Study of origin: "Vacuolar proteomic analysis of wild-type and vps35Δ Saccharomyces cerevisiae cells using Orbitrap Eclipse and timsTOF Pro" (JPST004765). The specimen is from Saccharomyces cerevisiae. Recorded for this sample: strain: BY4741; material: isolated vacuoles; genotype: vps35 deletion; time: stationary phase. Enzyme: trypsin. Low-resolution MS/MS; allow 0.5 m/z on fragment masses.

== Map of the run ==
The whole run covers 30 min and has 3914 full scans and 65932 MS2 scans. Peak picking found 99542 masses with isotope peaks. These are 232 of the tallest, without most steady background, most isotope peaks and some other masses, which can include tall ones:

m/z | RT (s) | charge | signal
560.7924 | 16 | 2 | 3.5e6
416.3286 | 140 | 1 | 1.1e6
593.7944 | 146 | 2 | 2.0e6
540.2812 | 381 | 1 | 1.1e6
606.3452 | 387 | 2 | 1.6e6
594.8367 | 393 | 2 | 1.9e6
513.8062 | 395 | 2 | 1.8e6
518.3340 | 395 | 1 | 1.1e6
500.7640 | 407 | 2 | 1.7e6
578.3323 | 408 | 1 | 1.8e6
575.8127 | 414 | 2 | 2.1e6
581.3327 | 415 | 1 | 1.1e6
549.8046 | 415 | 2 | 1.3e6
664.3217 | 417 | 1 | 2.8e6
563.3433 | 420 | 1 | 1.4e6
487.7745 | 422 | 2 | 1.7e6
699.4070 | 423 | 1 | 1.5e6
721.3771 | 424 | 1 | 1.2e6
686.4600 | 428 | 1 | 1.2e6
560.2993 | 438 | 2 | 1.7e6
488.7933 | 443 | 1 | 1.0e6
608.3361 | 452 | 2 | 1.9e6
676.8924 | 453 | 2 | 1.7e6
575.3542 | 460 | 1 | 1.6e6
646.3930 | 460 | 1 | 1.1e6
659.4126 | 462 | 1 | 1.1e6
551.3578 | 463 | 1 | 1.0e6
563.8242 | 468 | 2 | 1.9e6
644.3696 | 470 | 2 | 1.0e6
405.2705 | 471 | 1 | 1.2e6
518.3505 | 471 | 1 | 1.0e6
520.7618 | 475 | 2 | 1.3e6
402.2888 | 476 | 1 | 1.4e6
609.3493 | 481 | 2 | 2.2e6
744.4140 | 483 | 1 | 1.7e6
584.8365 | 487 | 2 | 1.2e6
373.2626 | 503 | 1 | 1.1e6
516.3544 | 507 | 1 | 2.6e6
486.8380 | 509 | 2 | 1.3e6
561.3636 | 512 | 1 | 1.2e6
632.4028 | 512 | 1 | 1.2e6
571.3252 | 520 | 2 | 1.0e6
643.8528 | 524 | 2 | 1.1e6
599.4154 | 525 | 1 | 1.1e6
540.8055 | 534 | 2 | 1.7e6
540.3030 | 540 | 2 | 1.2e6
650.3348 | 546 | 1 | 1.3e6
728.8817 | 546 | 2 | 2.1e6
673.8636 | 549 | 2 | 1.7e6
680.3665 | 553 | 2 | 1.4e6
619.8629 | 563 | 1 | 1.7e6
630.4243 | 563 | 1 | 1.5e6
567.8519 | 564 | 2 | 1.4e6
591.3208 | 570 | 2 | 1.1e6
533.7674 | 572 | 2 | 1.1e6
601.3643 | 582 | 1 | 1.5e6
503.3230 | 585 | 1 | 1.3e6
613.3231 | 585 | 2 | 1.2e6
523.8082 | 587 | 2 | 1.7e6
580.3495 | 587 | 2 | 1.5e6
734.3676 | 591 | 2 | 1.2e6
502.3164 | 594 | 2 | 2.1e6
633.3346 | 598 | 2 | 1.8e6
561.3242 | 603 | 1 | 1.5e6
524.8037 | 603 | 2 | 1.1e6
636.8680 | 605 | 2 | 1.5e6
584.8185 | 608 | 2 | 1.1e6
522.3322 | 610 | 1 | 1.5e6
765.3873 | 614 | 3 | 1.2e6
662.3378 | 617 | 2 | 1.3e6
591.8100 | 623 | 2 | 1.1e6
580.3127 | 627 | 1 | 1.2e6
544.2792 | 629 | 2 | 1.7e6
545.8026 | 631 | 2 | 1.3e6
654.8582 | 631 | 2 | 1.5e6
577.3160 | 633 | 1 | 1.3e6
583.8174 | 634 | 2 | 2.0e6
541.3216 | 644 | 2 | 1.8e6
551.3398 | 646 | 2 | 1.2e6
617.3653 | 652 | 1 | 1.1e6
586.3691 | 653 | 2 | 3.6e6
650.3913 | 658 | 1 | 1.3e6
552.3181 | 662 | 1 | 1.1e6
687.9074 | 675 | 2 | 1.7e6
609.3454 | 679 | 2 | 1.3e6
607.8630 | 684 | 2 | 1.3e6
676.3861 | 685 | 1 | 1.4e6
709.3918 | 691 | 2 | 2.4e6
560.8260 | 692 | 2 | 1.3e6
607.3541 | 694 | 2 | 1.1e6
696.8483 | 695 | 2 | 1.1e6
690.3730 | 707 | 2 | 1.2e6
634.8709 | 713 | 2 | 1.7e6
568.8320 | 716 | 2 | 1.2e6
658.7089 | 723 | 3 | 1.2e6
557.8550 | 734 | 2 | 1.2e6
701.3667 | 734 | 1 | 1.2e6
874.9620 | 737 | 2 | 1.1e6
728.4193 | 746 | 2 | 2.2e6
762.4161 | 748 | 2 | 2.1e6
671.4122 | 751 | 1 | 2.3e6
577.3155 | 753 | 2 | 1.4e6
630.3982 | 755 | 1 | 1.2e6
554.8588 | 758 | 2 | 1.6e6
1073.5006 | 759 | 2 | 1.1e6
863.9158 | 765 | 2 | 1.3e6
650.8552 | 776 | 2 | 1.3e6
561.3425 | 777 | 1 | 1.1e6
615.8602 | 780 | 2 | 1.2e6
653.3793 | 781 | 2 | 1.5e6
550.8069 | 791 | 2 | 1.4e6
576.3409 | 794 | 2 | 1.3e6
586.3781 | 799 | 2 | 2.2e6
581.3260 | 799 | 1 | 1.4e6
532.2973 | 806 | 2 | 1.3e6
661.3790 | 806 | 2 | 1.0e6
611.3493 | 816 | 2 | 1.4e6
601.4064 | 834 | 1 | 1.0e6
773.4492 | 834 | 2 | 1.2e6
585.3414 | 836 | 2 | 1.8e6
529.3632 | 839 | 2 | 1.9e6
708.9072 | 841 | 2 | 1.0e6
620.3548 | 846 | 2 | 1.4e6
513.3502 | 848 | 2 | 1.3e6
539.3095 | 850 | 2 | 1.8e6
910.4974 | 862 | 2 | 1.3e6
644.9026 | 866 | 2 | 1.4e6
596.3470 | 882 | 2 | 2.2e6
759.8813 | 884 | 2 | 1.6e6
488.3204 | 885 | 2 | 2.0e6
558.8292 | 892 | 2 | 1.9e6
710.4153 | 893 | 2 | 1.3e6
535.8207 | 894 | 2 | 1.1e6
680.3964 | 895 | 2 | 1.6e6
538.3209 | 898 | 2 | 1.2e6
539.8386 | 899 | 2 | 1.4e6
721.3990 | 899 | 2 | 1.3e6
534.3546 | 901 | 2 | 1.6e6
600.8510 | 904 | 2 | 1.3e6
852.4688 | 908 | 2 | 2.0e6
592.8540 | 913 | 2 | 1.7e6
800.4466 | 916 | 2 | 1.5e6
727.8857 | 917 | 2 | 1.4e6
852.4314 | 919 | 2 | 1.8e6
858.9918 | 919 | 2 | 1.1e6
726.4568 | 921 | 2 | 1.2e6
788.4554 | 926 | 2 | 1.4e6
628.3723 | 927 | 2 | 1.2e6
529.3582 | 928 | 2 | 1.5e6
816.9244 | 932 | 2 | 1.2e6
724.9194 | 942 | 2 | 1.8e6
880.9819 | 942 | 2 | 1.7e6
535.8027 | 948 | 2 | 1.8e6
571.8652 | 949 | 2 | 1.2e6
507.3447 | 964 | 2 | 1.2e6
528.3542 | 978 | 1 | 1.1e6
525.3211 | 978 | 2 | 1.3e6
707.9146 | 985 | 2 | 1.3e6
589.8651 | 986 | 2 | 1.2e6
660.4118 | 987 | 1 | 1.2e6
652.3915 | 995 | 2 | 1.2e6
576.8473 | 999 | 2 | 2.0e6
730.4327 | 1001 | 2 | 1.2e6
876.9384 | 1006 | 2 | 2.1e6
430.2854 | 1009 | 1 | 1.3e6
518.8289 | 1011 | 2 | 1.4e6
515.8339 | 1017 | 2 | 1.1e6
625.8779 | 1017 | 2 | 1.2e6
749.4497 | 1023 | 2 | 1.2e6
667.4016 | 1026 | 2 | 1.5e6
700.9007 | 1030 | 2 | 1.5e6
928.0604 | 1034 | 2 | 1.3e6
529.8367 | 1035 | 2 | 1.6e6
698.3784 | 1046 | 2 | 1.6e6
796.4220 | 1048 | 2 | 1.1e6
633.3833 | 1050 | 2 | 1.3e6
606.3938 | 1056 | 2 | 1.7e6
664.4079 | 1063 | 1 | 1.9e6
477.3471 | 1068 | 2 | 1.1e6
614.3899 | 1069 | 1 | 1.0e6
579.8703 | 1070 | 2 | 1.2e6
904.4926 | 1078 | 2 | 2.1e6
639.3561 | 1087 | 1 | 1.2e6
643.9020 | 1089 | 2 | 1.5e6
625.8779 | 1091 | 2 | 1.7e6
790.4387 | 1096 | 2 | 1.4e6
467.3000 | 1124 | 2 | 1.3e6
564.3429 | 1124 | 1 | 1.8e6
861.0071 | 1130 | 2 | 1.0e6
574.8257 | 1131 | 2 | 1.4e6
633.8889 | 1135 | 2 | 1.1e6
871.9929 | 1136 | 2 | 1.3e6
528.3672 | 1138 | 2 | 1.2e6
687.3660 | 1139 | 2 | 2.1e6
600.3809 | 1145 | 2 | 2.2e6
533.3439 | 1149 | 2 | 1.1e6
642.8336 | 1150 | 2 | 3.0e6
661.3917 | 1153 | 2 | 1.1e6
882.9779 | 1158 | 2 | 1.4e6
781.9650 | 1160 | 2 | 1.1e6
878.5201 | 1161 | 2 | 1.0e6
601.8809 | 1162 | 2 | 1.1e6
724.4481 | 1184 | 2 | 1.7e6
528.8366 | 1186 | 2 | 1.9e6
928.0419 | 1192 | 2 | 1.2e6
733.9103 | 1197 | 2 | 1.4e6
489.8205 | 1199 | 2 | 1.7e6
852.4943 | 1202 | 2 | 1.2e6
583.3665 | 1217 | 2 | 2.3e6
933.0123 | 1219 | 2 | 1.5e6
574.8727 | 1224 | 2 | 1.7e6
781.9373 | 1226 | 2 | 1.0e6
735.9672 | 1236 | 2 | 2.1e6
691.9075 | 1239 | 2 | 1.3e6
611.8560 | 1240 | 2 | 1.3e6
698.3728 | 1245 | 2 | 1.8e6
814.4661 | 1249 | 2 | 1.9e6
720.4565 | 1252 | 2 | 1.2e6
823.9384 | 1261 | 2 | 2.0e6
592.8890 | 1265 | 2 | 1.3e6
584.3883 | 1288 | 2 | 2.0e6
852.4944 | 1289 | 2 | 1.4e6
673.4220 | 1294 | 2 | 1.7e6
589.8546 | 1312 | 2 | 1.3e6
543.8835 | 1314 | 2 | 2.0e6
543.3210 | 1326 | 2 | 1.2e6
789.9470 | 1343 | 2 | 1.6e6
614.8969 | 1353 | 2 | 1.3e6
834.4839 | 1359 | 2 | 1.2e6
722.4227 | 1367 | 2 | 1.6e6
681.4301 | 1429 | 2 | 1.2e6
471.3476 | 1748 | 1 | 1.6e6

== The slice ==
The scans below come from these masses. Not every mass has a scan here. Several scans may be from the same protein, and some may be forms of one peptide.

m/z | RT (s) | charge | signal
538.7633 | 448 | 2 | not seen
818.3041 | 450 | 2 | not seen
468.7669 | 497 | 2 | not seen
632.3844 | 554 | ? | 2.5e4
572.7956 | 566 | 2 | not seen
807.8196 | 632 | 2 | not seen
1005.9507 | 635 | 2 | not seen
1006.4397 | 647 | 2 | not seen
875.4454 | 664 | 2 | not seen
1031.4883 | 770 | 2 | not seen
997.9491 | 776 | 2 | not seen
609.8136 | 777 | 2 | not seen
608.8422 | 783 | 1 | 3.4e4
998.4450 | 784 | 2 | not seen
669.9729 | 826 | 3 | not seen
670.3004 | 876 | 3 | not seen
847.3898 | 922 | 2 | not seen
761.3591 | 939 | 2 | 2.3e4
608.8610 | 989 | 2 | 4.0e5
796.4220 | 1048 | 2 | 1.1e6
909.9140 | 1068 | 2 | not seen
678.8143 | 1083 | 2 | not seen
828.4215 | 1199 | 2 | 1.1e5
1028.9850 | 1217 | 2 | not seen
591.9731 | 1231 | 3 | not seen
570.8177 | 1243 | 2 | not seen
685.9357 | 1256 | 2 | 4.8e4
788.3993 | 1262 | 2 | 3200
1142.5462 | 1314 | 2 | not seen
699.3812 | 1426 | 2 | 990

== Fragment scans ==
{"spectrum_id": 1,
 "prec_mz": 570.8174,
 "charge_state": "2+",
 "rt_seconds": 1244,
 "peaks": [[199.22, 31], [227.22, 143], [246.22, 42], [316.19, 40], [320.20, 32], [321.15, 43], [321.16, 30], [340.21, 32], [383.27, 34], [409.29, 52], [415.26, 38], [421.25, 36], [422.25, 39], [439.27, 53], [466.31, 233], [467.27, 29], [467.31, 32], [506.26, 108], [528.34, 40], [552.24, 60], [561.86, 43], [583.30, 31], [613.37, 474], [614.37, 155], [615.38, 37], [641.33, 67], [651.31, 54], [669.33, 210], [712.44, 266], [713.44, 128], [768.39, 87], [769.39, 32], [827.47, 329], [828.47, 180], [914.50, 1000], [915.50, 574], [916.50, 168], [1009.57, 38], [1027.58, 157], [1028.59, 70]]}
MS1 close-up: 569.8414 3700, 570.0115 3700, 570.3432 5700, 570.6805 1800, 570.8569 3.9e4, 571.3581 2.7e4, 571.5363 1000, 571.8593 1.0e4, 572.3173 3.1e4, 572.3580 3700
Possible identities:
#1 LLSDVFGYVK	99%
From: ATP-dependent permease PDR12 (PDR12, Q02785)
Identified fragments:
* 199.22 = a2+
* 227.22 = b2+
* 246.22 = y2+
* 409.29 = y3+
* 466.31 = y4+
* 467.27 = y4+ 13C
* 528.34 = b5+
* 561.86 = prec-H2O++
* 613.37 = y5+
* 614.37 = y5+ 13C
* 712.44 = y6+
* 713.44 = y6+ 13C
* 827.47 = y7+
* 828.47 = y7+ 13C
* 914.50 = y8+
* 915.50 = y8+ 13C
* 1009.57 = y9-H2O+
* 1027.58 = y9+
* 1028.59 = y9+ 13C

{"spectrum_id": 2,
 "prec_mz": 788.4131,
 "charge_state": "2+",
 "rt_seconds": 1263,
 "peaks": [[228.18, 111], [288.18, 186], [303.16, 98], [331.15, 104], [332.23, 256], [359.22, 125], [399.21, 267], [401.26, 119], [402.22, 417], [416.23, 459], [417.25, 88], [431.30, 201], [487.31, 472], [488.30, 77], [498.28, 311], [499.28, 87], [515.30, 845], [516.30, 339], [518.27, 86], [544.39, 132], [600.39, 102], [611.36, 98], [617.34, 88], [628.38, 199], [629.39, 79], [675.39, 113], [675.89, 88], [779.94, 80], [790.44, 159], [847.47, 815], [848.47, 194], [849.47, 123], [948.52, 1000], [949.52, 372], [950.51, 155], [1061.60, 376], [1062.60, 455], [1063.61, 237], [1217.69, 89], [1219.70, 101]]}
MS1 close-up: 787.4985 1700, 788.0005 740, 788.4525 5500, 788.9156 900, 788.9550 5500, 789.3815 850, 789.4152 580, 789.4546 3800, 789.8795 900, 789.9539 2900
Possible identities:
#1 INMGVITGDMLVNAK	98%
From: ATP-dependent permease PDR12 (PDR12, Q02785)
Identified fragments:
* 228.18 = b2+
* 331.15 = a3+
* 332.23 = y3+
* 359.22 = b3+
* 399.21 = b4-NH3+
* 416.23 = b4+
* 417.25 = b4+ 13C
* 431.30 = y4+
* 487.31 = a5+
* 498.28 = b5-NH3+
* 499.28 = b5-NH3+ 13C
* 515.30 = b5+
* 516.30 = b5+ 13C
* 544.39 = y5+
* 600.39 = a6+
* 611.36 = b6-NH3+
* 628.38 = b6+
* 629.39 = b6+ 13C
* 675.39 = y6+
* 790.44 = y7+
* 847.47 = y8+
* 848.47 = y8+ 13C
* 948.52 = y9+
* 949.52 = y9+ 13C
* 1061.60 = y10+
* 1217.69 = y12+

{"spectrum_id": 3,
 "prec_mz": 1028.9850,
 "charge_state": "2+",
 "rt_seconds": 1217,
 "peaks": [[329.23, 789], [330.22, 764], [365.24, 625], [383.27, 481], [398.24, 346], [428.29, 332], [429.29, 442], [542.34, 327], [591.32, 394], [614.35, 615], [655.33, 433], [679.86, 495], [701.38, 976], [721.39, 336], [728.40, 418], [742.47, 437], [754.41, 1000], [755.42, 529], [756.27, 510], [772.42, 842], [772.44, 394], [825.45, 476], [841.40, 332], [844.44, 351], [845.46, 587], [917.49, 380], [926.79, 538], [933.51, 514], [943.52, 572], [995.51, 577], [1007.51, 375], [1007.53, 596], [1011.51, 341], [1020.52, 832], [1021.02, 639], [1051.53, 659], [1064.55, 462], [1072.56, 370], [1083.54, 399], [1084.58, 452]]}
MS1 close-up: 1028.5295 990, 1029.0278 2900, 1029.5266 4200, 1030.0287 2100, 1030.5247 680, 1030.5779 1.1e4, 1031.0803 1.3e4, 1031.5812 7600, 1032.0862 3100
Possible identities:
#1 TAVGVDASAAYGPSVEEMFR	25%
From: ATP-dependent permease PDR12 (PDR12, Q02785), if the peptide is right
Identified fragments:
* 329.23 = b4+
* 428.29 = b5+
* 614.35 = b7+
* 701.38 = b8+
* 754.41 = b9-H2O+
* 755.42 = b9-H2O+ 13C
* 772.42 = b9+
* 825.45 = b10-H2O+
* 1051.53 = y9+

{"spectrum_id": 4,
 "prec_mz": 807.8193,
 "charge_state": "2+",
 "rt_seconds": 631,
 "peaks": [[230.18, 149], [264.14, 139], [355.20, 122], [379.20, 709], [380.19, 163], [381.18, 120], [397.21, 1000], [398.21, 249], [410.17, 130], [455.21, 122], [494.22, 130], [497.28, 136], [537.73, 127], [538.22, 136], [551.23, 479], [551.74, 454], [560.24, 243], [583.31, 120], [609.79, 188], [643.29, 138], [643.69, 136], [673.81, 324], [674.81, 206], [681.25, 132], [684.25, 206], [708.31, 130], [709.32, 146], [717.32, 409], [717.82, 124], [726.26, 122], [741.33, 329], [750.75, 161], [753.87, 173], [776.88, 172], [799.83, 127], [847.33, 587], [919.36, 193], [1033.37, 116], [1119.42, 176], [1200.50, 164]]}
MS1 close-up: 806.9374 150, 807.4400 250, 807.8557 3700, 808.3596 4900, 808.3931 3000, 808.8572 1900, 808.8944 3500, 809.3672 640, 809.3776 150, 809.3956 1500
Possible identities:
#1 SNHDDDYANSVQSY	99%
From: ATP-dependent permease PDR12 (PDR12, Q02785)
Identified fragments:
* 379.20 = y3-H2O+
* 380.19 = y3-H2O+ 13C
* 397.21 = y3+
* 398.21 = y3+ 13C
* 551.23 = b5-H2O+
* 560.24 = b10++
* 583.31 = y5+
* 609.79 = b11++
* 673.81 = b12++
* 684.25 = b6+
* 717.32 = b13++
* 847.33 = b7+
* 1119.42 = b10+
* 1200.50 = b11-H2O+

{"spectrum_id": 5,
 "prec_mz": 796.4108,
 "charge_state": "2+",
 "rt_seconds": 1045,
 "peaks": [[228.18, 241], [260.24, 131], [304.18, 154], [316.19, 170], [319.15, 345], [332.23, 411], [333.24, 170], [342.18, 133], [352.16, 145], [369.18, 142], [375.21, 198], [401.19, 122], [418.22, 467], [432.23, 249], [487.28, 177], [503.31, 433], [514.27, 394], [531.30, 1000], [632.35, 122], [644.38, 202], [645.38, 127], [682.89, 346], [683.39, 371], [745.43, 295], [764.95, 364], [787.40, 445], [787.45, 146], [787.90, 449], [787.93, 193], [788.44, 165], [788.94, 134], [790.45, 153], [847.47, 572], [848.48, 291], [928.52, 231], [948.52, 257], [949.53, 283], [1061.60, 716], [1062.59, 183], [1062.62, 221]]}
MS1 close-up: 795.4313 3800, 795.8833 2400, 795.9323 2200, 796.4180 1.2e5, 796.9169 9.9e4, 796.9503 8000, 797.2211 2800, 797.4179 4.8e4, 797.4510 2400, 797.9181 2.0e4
Compared with scan 2, the neutral mass is about 16.00 Da heavier. The peaks in common include that scan's b2+, y3+, y7+, y8+, y9+ and y10+. Shifted by that mass: scan 2's b3+ to 375.21, b4+ to 432.23, b5+ to 531.30, b6+ to 644.38.
Possible identities:
#1 INM[+15.9949]GVITGDMLVNAK	99%
From: ATP-dependent permease PDR12 (PDR12, Q02785)
Identified fragments:
* 228.18 = b2+
* 332.23 = y3+
* 375.21 = b3+
* 432.23 = b4+
* 503.31 = a5+
* 514.27 = b5-NH3+
* 531.30 = b5+
* 644.38 = b6+
* 682.89 = y13++
* 745.43 = b7+
* 787.90 = prec-H2O++
* 790.45 = y7+
* 847.47 = y8+
* 848.48 = y8+ 13C
* 948.52 = y9+
* 1061.60 = y10+
* 1062.59 = y10+ 13C

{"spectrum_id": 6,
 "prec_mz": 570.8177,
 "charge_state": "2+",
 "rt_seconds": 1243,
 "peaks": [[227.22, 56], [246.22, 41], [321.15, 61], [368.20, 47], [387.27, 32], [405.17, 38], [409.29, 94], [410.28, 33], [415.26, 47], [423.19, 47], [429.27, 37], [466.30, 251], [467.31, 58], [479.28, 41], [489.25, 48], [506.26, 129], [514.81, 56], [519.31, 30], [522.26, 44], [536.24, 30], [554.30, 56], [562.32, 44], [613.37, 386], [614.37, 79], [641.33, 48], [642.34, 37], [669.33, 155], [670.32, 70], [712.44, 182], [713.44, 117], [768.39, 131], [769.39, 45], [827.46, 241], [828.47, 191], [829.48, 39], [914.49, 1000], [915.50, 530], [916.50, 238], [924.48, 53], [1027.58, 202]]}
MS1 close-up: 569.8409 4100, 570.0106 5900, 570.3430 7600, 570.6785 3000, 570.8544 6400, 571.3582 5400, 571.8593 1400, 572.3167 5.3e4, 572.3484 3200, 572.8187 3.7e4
The same precursor as scan 1 and at about the same time. Recurring here: that scan's y2+, y3+, y4+, y5+, y6+, y7+, y8+ and y9+.
Possible identities:
#1 LLSDVFGYVK	99%
From: ATP-dependent permease PDR12 (PDR12, Q02785)
Identified fragments:
* 227.22 = b2+
* 246.22 = y2+
* 409.29 = y3+
* 410.28 = y3+ 13C
* 429.27 = b4+
* 466.30 = y4+
* 467.31 = y4+ 13C
* 613.37 = y5+
* 614.37 = y5+ 13C
* 712.44 = y6+
* 827.46 = y7+
* 914.49 = y8+
* 915.50 = y8+ 13C
* 1027.58 = y9+

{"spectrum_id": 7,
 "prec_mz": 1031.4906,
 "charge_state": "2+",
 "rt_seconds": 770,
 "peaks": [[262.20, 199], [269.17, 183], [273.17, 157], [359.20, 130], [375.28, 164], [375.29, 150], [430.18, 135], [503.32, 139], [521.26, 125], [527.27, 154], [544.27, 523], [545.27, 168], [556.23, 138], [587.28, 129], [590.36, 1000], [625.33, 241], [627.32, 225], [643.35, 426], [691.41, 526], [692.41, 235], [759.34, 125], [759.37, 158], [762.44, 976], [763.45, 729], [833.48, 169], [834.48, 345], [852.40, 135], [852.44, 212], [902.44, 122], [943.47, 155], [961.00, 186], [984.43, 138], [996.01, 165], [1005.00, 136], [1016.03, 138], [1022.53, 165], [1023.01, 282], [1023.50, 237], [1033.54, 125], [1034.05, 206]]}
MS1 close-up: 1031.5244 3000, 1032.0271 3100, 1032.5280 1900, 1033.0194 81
Possible identities:
#1 AASEGQVDNEDLAATSQLSR	99%
From: ATP-dependent permease PDR12 (PDR12, Q02785)
Identified fragments:
* 262.20 = y2+
* 359.20 = b4+
* 375.28 = y3+
* 503.32 = y4+
* 527.27 = b6-NH3+
* 544.27 = b6+
* 545.27 = b6+ 13C
* 590.36 = y5+
* 625.33 = b7-H2O+
* 643.35 = b7+
* 691.41 = y6+
* 692.41 = y6+ 13C
* 762.44 = y7+
* 833.48 = y8+
* 852.44 = y16++
* 984.43 = b10-NH3+
* 996.01 = y19++
* 1022.53 = prec-H2O++

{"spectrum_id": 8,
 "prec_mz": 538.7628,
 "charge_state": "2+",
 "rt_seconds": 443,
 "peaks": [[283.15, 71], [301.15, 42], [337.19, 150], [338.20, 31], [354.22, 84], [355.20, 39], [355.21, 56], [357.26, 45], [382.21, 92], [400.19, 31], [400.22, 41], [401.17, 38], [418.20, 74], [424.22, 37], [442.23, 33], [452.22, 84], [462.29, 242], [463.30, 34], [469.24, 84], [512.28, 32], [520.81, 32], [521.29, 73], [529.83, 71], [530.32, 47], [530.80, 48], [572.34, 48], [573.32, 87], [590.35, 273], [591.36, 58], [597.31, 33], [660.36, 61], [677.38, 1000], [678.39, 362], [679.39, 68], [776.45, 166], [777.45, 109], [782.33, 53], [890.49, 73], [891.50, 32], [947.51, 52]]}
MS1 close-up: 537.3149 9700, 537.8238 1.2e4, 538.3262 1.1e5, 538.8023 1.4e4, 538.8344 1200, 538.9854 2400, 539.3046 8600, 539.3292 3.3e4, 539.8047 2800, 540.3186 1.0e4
Possible identities:
#1 EGNVSQSDLK	99%
From: Chitin synthase regulator SKT5 (SKT5, P34226)
Identified fragments:
* 283.15 = b3-H2O+
* 301.15 = b3+
* 357.26 = y3-H2O+
* 382.21 = b4-H2O+
* 400.22 = b4+
* 462.29 = y4+
* 463.30 = y4+ 13C
* 469.24 = b5-H2O+
* 529.83 = prec-H2O++
* 572.34 = y5-H2O+
* 573.32 = y5-NH3+
* 590.35 = y5+
* 591.36 = y5+ 13C
* 597.31 = b6-H2O+
* 660.36 = y6-NH3+
* 677.38 = y6+
* 678.39 = y6+ 13C
* 776.45 = y7+
* 890.49 = y8+
* 891.50 = y8+ 13C
* 947.51 = y9+

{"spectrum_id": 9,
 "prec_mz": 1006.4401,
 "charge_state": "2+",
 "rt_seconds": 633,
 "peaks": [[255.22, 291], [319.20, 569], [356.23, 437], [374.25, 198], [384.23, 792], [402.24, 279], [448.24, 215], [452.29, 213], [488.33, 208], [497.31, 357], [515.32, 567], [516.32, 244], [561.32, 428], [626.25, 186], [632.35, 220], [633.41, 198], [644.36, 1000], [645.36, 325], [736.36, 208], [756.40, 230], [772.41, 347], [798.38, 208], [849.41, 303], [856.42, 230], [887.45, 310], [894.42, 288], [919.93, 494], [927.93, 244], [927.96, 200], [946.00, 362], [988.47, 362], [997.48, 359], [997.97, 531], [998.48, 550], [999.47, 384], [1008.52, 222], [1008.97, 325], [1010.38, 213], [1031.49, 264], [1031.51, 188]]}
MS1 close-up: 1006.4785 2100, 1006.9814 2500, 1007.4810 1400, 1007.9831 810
Possible identities:
#1 SAGSVIEQDGSSGM[+15.9949]EIEN[+0.9840]GK	45%
From: Manganese transporter SMF1 (SMF1, P38925), if the peptide is right
Identified fragments:
* 319.20 = y3+
* 374.25 = a5+
* 384.23 = b5-H2O+
* 402.24 = b5+
* 448.24 = y4+
* 497.31 = b6-H2O+
* 515.32 = b6+
* 516.32 = b6+ 13C
* 561.32 = y5+
* 626.25 = b7-H2O+
* 644.36 = b7+
* 645.36 = b7+ 13C
* 772.41 = b8+
* 887.45 = b9+
* 894.42 = y8+
* 997.48 = prec-H2O++
* 1031.49 = b11+

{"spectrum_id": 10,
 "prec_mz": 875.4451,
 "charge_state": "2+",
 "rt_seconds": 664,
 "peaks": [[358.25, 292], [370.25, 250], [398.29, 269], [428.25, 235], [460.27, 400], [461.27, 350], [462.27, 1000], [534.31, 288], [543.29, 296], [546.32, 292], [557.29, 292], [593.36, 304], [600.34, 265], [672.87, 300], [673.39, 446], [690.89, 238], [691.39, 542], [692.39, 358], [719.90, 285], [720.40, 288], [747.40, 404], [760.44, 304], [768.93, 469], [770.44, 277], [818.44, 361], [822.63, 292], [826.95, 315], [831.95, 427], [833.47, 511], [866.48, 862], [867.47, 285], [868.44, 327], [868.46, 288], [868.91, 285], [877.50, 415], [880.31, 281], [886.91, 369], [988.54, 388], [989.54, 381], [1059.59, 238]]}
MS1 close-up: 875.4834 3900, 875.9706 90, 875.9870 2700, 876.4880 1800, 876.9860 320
Possible identities:
#1 VNVGPSHAAVAVDASEAR	90%
From: Manganese transporter SMF1 (SMF1, P38925)
Identified fragments:
* 358.25 = y3-NH3+
* 370.25 = b4+
* 462.27 = y4+
* 673.39 = b7-H2O+
* 690.89 = y14++
* 691.39 = b7+
* 747.40 = y7+
* 768.93 = y16++
* 818.44 = y8+
* 833.47 = b9+
* 866.48 = prec-H2O++
* 988.54 = y10+
* 1059.59 = y11+

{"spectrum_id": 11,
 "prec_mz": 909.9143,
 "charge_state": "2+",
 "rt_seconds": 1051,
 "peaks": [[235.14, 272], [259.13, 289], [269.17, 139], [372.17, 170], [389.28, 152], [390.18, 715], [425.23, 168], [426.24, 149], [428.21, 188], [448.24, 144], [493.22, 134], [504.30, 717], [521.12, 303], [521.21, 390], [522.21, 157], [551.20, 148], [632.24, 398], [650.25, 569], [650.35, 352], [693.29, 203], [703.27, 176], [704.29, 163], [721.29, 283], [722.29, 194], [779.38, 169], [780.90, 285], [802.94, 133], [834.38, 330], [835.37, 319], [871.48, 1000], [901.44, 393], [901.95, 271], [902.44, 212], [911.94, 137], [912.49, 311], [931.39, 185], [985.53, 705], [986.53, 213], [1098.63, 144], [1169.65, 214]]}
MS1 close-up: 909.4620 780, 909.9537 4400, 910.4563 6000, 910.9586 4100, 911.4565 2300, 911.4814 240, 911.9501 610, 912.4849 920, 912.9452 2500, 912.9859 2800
Possible identities:
#1 EEMMEALNGPNVDLEK	99%
From: ATP-dependent permease PDR12 (PDR12, Q02785)
Identified fragments:
* 259.13 = b2+
* 372.17 = b3-H2O+
* 389.28 = y3+
* 390.18 = b3+
* 493.22 = a4+
* 504.30 = y4+
* 521.21 = b4+
* 522.21 = b4+ 13C
* 632.24 = b5-H2O+
* 650.25 = b5+
* 693.29 = a6+
* 703.27 = b6-H2O+
* 721.29 = b6+
* 780.90 = y14++
* 834.38 = b7+
* 871.48 = y8+
* 931.39 = b8-NH3+
* 985.53 = y9+
* 986.53 = y9+ 13C
* 1098.63 = y10+
* 1169.65 = y11+

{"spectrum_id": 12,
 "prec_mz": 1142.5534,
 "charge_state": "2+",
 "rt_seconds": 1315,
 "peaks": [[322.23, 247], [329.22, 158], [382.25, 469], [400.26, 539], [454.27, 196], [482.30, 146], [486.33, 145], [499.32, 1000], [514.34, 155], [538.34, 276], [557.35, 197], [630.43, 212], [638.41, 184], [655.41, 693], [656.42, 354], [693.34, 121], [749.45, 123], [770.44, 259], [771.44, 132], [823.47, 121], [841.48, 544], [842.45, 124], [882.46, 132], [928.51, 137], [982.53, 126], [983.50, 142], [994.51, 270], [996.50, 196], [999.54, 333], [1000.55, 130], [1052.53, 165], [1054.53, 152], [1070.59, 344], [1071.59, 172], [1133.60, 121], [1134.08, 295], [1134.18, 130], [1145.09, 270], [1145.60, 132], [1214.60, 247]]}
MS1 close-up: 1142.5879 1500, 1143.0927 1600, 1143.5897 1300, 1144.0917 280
Possible identities:
#1 NLTAVGVDASAAYGPSVEEMFR	99%
From: ATP-dependent permease PDR12 (PDR12, Q02785)
Identified fragments:
* 322.23 = y2+
* 329.22 = b3+
* 382.25 = b4-H2O+
* 400.26 = b4+
* 482.30 = b5-NH3+
* 499.32 = b5+
* 538.34 = b6-H2O+
* 638.41 = b7-NH3+
* 655.41 = b7+
* 656.42 = b7+ 13C
* 693.34 = y5-H2O+
* 770.44 = b8+
* 771.44 = b8+ 13C
* 823.47 = b9-H2O+
* 841.48 = b9+
* 842.45 = b9+ 13C
* 928.51 = b10+
* 982.53 = b11-NH3+
* 994.51 = y8+
* 999.54 = b11+
* 1000.55 = b11+ 13C
* 1052.53 = b12-H2O+
* 1070.59 = b12+
* 1071.59 = b12+ 13C
* 1133.60 = prec-H2O++
* 1214.60 = y10+

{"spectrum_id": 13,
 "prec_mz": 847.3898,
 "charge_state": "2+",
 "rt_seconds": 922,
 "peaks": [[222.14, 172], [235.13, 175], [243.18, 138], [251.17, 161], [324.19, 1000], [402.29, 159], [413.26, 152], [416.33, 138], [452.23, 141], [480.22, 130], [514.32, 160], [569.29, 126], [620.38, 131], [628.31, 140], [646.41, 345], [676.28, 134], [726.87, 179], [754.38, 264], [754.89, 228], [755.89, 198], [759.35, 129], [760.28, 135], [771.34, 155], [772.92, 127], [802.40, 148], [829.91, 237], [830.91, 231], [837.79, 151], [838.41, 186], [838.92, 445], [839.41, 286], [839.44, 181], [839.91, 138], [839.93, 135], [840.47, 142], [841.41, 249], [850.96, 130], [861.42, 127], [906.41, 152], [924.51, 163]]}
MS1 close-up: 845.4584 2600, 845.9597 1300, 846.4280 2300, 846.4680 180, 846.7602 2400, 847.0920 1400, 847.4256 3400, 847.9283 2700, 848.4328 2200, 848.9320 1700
Possible identities:
#1 WHSASSDYNPFLNR	99%
From: Very-long-chain enoyl-CoA reductase (TSC13, Q99190)
Identified fragments:
* 324.19 = b2+
* 402.29 = y3+
* 569.29 = b5+
* 628.31 = a6+ or y5-H2O+
* 646.41 = y5+
* 760.28 = y6+ or b13++
* 771.34 = b7+
* 838.41 = prec-H2O++
* 906.41 = y7-NH3+ or a8+

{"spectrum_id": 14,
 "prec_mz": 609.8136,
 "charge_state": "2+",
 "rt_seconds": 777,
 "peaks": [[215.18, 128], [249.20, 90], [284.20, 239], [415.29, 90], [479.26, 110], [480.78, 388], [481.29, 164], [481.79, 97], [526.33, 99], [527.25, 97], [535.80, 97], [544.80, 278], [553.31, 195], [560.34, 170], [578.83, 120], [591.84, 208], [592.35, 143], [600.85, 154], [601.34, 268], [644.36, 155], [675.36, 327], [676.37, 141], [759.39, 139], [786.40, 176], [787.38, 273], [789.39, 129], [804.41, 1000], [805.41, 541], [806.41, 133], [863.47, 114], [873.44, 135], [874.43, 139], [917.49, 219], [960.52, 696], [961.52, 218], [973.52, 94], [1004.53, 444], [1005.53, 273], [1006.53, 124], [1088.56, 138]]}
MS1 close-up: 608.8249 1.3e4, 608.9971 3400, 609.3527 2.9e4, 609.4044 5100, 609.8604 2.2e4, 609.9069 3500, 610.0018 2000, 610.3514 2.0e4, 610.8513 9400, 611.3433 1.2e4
Possible identities:
#1 LTSIEDKADNL	99%
From: Synaptobrevin homolog 2 (SNC2, P33328) (or a close relative)
Identified fragments:
* 215.18 = b2+
* 284.20 = b3-H2O+
* 415.29 = b4+
* 526.33 = b5-H2O+
* 553.31 = y10++
* 560.34 = y5+
* 600.85 = prec-H2O++
* 675.36 = y6+
* 676.37 = y6+ 13C
* 786.40 = y7-H2O+
* 787.38 = b7+ or y7-NH3+
* 804.41 = y7+
* 805.41 = y7+ 13C
* 917.49 = y8+
* 973.52 = b9+
* 1004.53 = y9+
* 1005.53 = y9+ 13C
* 1088.56 = y10-NH3+

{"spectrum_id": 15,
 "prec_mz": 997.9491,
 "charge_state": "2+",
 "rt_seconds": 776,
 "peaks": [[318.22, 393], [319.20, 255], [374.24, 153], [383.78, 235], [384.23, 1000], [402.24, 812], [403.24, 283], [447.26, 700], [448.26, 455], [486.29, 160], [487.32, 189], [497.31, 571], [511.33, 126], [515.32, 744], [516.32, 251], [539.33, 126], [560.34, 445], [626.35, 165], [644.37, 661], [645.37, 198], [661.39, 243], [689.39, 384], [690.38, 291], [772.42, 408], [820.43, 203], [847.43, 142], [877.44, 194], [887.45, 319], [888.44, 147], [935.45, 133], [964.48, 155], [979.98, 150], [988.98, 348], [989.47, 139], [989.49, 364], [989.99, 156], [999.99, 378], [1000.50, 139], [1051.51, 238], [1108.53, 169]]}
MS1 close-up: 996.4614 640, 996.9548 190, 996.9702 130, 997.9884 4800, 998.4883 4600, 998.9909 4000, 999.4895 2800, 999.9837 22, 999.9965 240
Possible identities:
#1 SAGSVIEQDGSSGMEIENGK	99%
From: Manganese transporter SMF1 (SMF1, P38925)
Identified fragments:
* 318.22 = y3+
* 374.24 = a5+
* 384.23 = b5-H2O+
* 402.24 = b5+
* 403.24 = b5+ 13C
* 447.26 = y4+
* 487.32 = a6+
* 497.31 = b6-H2O+
* 515.32 = b6+
* 516.32 = b6+ 13C
* 560.34 = y5+
* 626.35 = b7-H2O+
* 644.37 = b7+
* 645.37 = b7+ 13C
* 689.39 = y6+
* 772.42 = b8+
* 820.43 = y7+
* 877.44 = y8+
* 887.45 = b9+
* 888.44 = b9+ 13C
* 964.48 = y9+
* 988.98 = prec-H2O++
* 1051.51 = y10+
* 1108.53 = y11+

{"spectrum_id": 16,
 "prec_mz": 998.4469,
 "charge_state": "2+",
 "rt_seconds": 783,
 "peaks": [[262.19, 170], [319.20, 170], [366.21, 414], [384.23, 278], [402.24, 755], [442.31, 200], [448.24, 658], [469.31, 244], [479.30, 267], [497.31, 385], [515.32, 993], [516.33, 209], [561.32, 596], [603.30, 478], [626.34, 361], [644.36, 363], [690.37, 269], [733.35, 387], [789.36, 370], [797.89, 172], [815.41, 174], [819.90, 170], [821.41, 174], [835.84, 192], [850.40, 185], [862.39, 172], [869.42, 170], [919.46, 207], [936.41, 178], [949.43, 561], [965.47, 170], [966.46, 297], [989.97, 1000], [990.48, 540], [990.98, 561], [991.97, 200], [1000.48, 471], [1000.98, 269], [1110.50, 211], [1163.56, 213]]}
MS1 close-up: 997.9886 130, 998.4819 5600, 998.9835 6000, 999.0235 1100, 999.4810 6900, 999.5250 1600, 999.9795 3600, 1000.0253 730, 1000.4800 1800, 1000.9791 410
Against scan 15, the neutral mass is about 1.00 Da heavier. The peaks in common include that scan's b5+, b6+ and b7+.
Possible identities:
#1 SAGSVIEQDGSSGMEIEN[+0.9840]GK	90%
From: Manganese transporter SMF1 (SMF1, P38925)
Identified fragments:
* 319.20 = y3+
* 384.23 = b5-H2O+
* 402.24 = b5+
* 448.24 = y4+
* 497.31 = b6-H2O+
* 515.32 = b6+
* 516.33 = b6+ 13C
* 561.32 = y5+
* 626.34 = b7-H2O+
* 644.36 = b7+
* 690.37 = y6+
* 797.89 = y15++
* 821.41 = y7+
* 869.42 = b9-H2O+
* 919.46 = y18++
* 965.47 = y9+

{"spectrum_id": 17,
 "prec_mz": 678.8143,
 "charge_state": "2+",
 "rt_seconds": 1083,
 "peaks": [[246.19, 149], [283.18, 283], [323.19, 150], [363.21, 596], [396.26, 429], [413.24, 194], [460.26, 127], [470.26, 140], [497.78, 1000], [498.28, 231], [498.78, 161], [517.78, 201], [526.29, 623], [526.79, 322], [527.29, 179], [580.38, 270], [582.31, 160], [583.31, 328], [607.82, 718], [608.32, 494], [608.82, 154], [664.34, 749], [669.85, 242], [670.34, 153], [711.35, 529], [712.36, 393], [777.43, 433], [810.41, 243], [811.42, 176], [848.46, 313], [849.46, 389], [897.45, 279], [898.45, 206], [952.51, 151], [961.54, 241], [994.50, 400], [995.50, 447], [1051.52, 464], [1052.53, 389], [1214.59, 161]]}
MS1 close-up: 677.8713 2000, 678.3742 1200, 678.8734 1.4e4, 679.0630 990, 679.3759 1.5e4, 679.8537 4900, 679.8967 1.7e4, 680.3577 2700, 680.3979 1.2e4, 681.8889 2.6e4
Possible identities:
#1 AAYGPSVEEMFR	99%
From: ATP-dependent permease PDR12 (PDR12, Q02785)
Identified fragments:
* 363.21 = b4+
* 460.26 = b5+
* 497.78 = y8++
* 526.29 = y9++
* 582.31 = y4+
* 607.82 = y10++
* 669.85 = prec-H2O++
* 711.35 = y5+
* 810.41 = y6+
* 897.45 = y7+
* 898.45 = y7+ 13C
* 994.50 = y8+
* 1051.52 = y9+
* 1052.53 = y9+ 13C
* 1214.59 = y10+

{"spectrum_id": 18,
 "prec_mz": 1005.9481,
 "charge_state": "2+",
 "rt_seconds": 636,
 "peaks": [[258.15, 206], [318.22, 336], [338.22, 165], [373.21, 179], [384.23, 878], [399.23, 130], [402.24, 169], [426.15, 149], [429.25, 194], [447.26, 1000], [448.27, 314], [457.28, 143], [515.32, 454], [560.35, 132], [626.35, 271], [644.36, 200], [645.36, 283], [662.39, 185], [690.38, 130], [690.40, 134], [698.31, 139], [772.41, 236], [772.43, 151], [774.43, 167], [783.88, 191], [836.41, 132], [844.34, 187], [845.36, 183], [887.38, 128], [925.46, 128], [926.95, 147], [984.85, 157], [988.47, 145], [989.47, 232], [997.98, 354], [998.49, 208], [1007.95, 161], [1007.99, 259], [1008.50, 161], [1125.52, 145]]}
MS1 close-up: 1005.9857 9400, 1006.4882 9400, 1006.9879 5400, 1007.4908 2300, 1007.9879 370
Against scan 15, the neutral mass is about 16.00 Da heavier. The peaks in common include that scan's b5+, b6+, b7+, b8+, b9+, y3+, y4+ and y5+. Moved by the same mass: that scan's y7+ to 836.41.
Possible identities:
#1 SAGSVIEQDGSSGM[+15.9949]EIENGK	99%
From: Manganese transporter SMF1 (SMF1, P38925)
Identified fragments:
* 318.22 = y3+
* 384.23 = b5-H2O+
* 402.24 = b5+
* 429.25 = y4-H2O+
* 447.26 = y4+
* 448.27 = y4+ 13C
* 515.32 = b6+
* 560.35 = y5+
* 626.35 = b7-H2O+
* 644.36 = b7+
* 772.41 = b8+
* 836.41 = y7+
* 887.38 = b9+
* 926.95 = y18++

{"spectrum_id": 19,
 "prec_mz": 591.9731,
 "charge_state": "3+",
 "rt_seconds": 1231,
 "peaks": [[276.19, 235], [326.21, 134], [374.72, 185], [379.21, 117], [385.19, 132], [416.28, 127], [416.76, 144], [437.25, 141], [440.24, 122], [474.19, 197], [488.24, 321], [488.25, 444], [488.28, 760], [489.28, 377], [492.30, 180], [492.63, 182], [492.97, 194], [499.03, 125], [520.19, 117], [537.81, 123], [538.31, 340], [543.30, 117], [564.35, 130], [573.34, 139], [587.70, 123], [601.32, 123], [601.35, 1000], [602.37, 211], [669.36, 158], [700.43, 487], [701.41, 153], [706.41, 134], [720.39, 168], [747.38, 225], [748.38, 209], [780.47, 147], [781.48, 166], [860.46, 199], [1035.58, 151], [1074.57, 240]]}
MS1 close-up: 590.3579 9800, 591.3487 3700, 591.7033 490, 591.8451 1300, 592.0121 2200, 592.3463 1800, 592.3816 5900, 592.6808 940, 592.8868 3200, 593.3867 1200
Possible identities:
#1 IYHEGFLDVVIPDEK	99%
From: Chitin synthase regulator SKT5 (SKT5, P34226)
Identified fragments:
* 276.19 = y2+
* 488.28 = y4+
* 537.81 = b9++
* 543.30 = b4+
* 587.70 = b10++ or y10++
* 601.35 = y5+
* 602.37 = y5+ 13C
* 700.43 = y6+
* 701.41 = y6+ 13C
* 747.38 = b6+
* 781.48 = y7-H2O+
* 860.46 = b7+
* 1074.57 = b9+

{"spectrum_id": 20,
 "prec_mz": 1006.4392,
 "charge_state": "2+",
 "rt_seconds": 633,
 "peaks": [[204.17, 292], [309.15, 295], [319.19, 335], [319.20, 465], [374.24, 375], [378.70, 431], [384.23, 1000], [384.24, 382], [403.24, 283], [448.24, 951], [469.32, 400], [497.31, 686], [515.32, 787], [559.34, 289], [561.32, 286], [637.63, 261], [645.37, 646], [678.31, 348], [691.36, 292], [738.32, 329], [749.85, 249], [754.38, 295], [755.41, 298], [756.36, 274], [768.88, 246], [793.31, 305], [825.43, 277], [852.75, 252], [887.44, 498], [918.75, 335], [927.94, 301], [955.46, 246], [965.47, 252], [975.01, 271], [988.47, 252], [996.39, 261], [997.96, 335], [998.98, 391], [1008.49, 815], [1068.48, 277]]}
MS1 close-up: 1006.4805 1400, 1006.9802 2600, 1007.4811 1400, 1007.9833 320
Relative to scan 16, this peptide measures about 15.98 Da heavier. Recurring here: scan 16's b6+, y3+, y4+ and y5+.
Possible identities:
#1 SAGSVIEQDGSSGM[+15.9949]EIEN[+0.9840]GK	80%
From: Manganese transporter SMF1 (SMF1, P38925), if the peptide is right
Identified fragments:
* 204.17 = y2+
* 319.20 = y3+
* 374.24 = a5+
* 384.23 = b5-H2O+
* 448.24 = y4+
* 497.31 = b6-H2O+
* 515.32 = b6+
* 561.32 = y5+
* 754.38 = b8-H2O+
* 755.41 = b8-NH3+
* 887.44 = b9+
* 1068.48 = y10+

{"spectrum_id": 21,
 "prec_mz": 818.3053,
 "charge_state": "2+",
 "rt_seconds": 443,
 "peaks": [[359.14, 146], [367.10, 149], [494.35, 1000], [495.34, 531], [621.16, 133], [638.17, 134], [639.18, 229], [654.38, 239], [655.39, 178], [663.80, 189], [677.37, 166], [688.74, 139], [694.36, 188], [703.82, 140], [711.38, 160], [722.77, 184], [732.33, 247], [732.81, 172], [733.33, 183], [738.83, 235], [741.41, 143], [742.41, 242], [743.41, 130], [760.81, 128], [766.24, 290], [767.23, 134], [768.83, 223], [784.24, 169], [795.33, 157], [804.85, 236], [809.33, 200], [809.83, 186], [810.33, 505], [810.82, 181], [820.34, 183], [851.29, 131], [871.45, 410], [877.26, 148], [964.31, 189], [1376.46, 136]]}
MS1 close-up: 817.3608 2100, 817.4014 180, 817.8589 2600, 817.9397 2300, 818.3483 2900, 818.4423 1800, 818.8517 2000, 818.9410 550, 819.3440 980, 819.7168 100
Possible identities: unidentified

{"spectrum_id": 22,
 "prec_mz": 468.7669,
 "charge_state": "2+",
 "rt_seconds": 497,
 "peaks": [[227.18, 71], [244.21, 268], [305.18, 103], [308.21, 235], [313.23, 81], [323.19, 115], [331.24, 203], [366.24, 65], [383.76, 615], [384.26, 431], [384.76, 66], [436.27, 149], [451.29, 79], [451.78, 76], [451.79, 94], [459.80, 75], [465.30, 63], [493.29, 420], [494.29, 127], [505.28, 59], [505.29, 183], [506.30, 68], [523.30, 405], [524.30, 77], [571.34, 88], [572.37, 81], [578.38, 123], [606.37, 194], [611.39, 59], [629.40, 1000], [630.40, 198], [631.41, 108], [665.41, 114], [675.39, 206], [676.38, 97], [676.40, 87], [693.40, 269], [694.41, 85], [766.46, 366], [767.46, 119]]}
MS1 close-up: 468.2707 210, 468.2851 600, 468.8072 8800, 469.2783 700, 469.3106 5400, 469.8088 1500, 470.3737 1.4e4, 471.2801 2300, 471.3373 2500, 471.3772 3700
Possible identities:
#1 GLHGQLSPK	99%
From: Endoplasmic reticulum mannosyl-oligosaccharide 1,2-alpha-mannosidase (MNS1, P32906)
Identified fragments:
* 227.18 = y2-NH3+
* 244.21 = y2+
* 308.21 = b3+
* 313.23 = y3-H2O+
* 331.24 = y3+
* 383.76 = y7++
* 459.80 = prec-H2O++
* 465.30 = a5+
* 493.29 = b5+
* 494.29 = b5+ 13C
* 572.37 = y5+
* 578.38 = a6+
* 606.37 = b6+
* 611.39 = y6-H2O+
* 629.40 = y6+
* 630.40 = y6+ 13C
* 665.41 = a7+
* 675.39 = b7-H2O+
* 693.40 = b7+
* 694.41 = b7+ 13C
* 766.46 = y7+
* 767.46 = y7+ 13C

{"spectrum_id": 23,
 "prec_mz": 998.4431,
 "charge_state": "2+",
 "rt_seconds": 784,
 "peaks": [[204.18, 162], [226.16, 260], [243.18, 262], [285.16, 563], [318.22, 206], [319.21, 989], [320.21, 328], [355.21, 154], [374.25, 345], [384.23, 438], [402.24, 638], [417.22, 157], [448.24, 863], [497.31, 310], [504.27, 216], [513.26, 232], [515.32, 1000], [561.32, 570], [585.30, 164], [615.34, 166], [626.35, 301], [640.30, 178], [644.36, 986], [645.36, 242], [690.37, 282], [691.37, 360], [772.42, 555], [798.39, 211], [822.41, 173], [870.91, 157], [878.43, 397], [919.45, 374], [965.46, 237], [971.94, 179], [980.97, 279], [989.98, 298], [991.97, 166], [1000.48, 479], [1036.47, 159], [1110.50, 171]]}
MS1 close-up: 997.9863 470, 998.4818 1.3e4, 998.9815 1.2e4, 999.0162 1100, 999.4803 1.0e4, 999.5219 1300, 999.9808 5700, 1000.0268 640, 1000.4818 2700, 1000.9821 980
The same precursor as scan 16 and at about the same time. The peaks in common include that scan's b6+, b7+, y3+, y4+, y5+, y6+, y9+ and y18++.
Possible identities:
#1 SAGSVIEQDGSSGMEIEN[+0.9840]GK	95%
From: Manganese transporter SMF1 (SMF1, P38925)
Identified fragments:
* 204.18 = y2+
* 285.16 = b4-H2O+
* 319.21 = y3+
* 374.25 = a5+
* 384.23 = b5-H2O+
* 402.24 = b5+
* 448.24 = y4+
* 497.31 = b6-H2O+
* 515.32 = b6+
* 561.32 = y5+
* 626.35 = b7-H2O+
* 644.36 = b7+
* 645.36 = b7+ 13C
* 690.37 = y6+
* 772.42 = b8+
* 878.43 = y8+
* 919.45 = y18++
* 965.46 = y9+

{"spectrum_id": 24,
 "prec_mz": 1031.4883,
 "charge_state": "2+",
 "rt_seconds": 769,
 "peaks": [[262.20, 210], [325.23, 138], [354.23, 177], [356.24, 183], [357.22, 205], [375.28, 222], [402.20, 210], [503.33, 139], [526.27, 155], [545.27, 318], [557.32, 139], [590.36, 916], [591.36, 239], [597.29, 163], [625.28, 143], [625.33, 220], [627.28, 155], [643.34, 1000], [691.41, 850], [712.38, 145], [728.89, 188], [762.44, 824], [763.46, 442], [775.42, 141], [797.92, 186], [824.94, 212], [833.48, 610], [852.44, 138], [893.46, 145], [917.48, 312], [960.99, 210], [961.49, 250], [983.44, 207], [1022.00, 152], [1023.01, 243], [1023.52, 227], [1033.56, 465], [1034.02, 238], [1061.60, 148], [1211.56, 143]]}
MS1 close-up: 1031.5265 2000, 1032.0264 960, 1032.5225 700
The same precursor as scan 7 and at about the same time. The peaks in common include that scan's y2+, y3+, y4+, y5+, y6+, y7+, y8+ and y16++.
Possible identities:
#1 AASEGQVDNEDLAATSQLSR	99%
From: ATP-dependent permease PDR12 (PDR12, Q02785)
Identified fragments:
* 262.20 = y2+
* 357.22 = y3-H2O+
* 375.28 = y3+
* 503.33 = y4+
* 526.27 = b6-H2O+
* 590.36 = y5+
* 591.36 = y5+ 13C
* 625.33 = b7-H2O+
* 643.34 = b7+
* 691.41 = y6+
* 762.44 = y7+
* 763.46 = y7+ 13C
* 833.48 = y8+
* 852.44 = y16++
* 983.44 = b10-H2O+
* 1061.60 = y10+
* 1211.56 = b12-H2O+

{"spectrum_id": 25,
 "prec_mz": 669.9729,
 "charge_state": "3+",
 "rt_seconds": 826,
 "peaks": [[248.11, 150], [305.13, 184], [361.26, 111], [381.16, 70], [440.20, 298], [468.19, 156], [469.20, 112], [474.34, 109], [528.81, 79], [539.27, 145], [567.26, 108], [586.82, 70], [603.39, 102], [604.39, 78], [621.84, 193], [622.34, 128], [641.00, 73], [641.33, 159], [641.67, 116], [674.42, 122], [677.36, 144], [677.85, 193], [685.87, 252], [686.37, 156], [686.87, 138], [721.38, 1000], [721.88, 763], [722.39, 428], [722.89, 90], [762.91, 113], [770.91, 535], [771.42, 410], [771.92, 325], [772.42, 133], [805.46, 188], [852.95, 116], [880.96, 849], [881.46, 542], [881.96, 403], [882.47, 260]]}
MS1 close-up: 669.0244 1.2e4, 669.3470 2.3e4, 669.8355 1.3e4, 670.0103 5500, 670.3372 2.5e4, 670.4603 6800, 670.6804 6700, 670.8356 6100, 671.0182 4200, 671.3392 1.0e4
Possible identities:
#1 SC[+57.0215]GYVAQADNHMAELSVR	99%
From: ATP-dependent permease PDR12 (PDR12, Q02785)
Identified fragments:
* 248.11 = b2+
* 305.13 = b3+
* 361.26 = y3+
* 440.20 = a4+
* 468.19 = b4+
* 474.34 = y4+
* 528.81 = y9++
* 539.27 = a5+
* 567.26 = b5+
* 603.39 = y5+
* 621.84 = y11++
* 641.33 = y17+++
* 674.42 = y6+
* 685.87 = y12++
* 721.38 = y13++
* 770.91 = y14++
* 805.46 = y7+
* 880.96 = y16++

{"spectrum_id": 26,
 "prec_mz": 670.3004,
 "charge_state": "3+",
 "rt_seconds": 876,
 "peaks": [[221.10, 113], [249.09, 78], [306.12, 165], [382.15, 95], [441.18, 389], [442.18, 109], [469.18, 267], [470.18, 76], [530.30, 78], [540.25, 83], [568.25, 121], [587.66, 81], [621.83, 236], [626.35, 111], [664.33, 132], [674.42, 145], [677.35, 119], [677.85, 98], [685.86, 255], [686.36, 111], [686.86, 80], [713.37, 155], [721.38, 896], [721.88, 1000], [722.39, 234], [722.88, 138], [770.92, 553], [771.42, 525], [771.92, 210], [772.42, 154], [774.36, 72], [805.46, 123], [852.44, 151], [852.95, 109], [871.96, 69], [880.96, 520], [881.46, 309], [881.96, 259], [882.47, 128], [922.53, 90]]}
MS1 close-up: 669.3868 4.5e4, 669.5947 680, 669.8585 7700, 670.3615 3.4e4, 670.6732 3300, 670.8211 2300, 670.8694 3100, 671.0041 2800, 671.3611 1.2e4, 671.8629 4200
Possible identities: no confident match

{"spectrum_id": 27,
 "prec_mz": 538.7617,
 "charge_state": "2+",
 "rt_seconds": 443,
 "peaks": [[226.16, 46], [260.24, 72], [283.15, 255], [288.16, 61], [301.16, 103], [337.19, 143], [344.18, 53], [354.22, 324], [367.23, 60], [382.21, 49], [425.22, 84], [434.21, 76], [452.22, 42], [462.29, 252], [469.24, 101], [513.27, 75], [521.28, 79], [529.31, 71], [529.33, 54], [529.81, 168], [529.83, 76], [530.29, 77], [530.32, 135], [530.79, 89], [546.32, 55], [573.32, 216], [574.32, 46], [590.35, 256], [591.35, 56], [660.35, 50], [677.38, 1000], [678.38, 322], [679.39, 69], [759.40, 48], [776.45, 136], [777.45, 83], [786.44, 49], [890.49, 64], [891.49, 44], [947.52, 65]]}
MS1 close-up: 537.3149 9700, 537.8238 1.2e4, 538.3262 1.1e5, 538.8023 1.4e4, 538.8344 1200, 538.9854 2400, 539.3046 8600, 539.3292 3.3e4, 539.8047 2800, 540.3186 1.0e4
The same precursor as scan 8 and at about the same time. Shared peaks include that scan's b3+, y4+, y5+, y6+, y7+, y8+ and y9+.
Possible identities:
#1 EGNVSQSDLK	99%
From: Chitin synthase regulator SKT5 (SKT5, P34226)
Identified fragments:
* 260.24 = y2+
* 283.15 = b3-H2O+
* 301.16 = b3+
* 382.21 = b4-H2O+
* 462.29 = y4+
* 469.24 = b5-H2O+
* 529.81 = prec-H2O++
* 573.32 = y5-NH3+
* 574.32 = y5-NH3+ 13C
* 590.35 = y5+
* 591.35 = y5+ 13C
* 660.35 = y6-NH3+
* 677.38 = y6+
* 678.38 = y6+ 13C
* 759.40 = y7-NH3+
* 776.45 = y7+
* 777.45 = y7+ 13C
* 890.49 = y8+
* 891.49 = y8+ 13C
* 947.52 = y9+

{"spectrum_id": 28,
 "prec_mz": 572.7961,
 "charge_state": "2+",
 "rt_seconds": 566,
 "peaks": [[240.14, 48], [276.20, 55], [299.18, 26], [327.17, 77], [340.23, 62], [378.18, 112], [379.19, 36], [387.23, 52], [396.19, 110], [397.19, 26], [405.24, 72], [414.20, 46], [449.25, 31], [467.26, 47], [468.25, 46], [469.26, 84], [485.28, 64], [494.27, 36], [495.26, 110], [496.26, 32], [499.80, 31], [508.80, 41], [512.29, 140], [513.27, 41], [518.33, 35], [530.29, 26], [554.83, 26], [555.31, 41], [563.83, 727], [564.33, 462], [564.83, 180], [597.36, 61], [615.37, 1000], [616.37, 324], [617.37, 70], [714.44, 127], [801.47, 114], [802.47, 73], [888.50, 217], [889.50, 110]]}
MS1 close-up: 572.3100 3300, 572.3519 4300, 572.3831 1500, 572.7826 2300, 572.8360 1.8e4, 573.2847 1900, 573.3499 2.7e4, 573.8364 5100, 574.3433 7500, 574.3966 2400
Possible identities:
#1 QQSSVPLEEK	99%
From: ATP-dependent permease PDR12 (PDR12, Q02785)
Identified fragments:
* 240.14 = b2-NH3+
* 276.20 = y2+
* 327.17 = b3-NH3+
* 387.23 = y3-H2O+
* 405.24 = y3+
* 414.20 = b4-NH3+
* 508.80 = y9++
* 512.29 = b5-H2O+
* 518.33 = y4+
* 530.29 = b5+
* 563.83 = prec-H2O++
* 597.36 = y5-H2O+
* 615.37 = y5+
* 616.37 = y5+ 13C
* 714.44 = y6+
* 801.47 = y7+
* 802.47 = y7+ 13C
* 888.50 = y8+
* 889.50 = y8+ 13C

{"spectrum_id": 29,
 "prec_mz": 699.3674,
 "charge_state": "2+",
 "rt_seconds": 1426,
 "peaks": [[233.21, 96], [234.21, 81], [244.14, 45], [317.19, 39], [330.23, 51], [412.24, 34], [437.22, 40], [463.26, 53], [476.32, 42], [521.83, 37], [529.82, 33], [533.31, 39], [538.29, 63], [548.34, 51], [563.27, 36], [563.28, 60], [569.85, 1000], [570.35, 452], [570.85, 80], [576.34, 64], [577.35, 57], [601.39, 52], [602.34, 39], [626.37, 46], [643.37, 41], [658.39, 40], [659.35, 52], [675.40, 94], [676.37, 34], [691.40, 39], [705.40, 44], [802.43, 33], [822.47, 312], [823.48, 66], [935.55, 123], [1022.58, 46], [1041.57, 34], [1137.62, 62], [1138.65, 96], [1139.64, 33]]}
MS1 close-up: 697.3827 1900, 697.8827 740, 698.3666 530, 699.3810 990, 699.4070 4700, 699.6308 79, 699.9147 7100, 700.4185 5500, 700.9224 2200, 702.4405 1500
Possible identities:
#1 FLDSLFNSVDIK	99%
From: Maintenance of telomere capping protein 6 (MTC6, P38849)
Identified fragments:
* 233.21 = a2+
* 244.14 = b2-NH3+
* 463.26 = b4+
* 548.34 = a5+
* 576.34 = b5+
* 658.39 = y6-NH3+
* 675.40 = y6+
* 676.37 = y6+ 13C
* 705.40 = b6-H2O+
* 822.47 = y7+
* 823.48 = y7+ 13C
* 935.55 = y8+
* 1022.58 = y9+
* 1137.62 = y10+
* 1138.65 = b10+
* 1139.64 = b10+ 13C

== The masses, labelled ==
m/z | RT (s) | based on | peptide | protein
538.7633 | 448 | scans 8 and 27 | EGNVSQSDLK | SKT5
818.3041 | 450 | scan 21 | unknown | -
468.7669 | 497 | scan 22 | GLHGQLSPK | MNS1
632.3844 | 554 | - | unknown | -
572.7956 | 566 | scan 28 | QQSSVPLEEK | PDR12
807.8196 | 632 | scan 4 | SNHDDDYANSVQSY | PDR12
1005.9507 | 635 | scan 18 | SAGSVIEQDGSSGM[+15.9949]EIENGK | SMF1
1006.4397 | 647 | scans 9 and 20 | SAGSVIEQDGSSGM[+15.9949]EIEN[+0.9840]GK (uncertain) | SMF1, if the peptide is right
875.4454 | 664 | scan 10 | VNVGPSHAAVAVDASEAR | SMF1
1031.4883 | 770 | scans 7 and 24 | AASEGQVDNEDLAATSQLSR | PDR12
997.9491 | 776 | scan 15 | SAGSVIEQDGSSGMEIENGK | SMF1
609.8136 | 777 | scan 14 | LTSIEDKADNL | SNC2 (or a close relative)
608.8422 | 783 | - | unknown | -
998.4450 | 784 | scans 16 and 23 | SAGSVIEQDGSSGMEIEN[+0.9840]GK | SMF1
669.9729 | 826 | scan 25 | SC[+57.0215]GYVAQADNHMAELSVR | PDR12
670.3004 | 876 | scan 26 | unknown | -
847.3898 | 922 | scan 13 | WHSASSDYNPFLNR | TSC13
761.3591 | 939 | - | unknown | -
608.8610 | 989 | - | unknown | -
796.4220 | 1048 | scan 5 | INM[+15.9949]GVITGDMLVNAK | PDR12
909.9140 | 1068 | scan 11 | EEMMEALNGPNVDLEK | PDR12
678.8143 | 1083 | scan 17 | AAYGPSVEEMFR | PDR12
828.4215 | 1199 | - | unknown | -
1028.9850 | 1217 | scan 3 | TAVGVDASAAYGPSVEEMFR (only a guess) | PDR12, if the peptide is right
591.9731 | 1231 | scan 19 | IYHEGFLDVVIPDEK | SKT5
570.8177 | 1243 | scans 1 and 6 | LLSDVFGYVK | PDR12
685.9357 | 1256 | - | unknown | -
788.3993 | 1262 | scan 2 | INMGVITGDMLVNAK | PDR12
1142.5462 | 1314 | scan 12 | NLTAVGVDASAAYGPSVEEMFR | PDR12
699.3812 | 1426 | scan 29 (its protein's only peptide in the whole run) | FLDSLFNSVDIK | MTC6 (rests on one peptide)

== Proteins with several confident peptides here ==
- Scans 1, 2, 4, 5, 6, 7, 11, 12, 17, 24, 25 and 28: 9 peptides of ATP-dependent permease PDR12 (PDR12, Q02785). These scans cover residues 16-49, 118-139, 819-834, 860-869, 895-909, 918-935 and 946-955 of its 1511 residues. Scan 3 may belong here too.
- Scans 8, 19 and 27: 2 peptides of Chitin synthase regulator SKT5 (SKT5, P34226). These scans cover residues 242-251 and 395-409 of its 696 residues.
- Scans 10, 15, 16, 18 and 23: 2 peptides of Manganese transporter SMF1 (SMF1, P38925). These scans cover residues 2-19 and 513-532 of its 575 residues. Scans 9 and 20 may belong here too.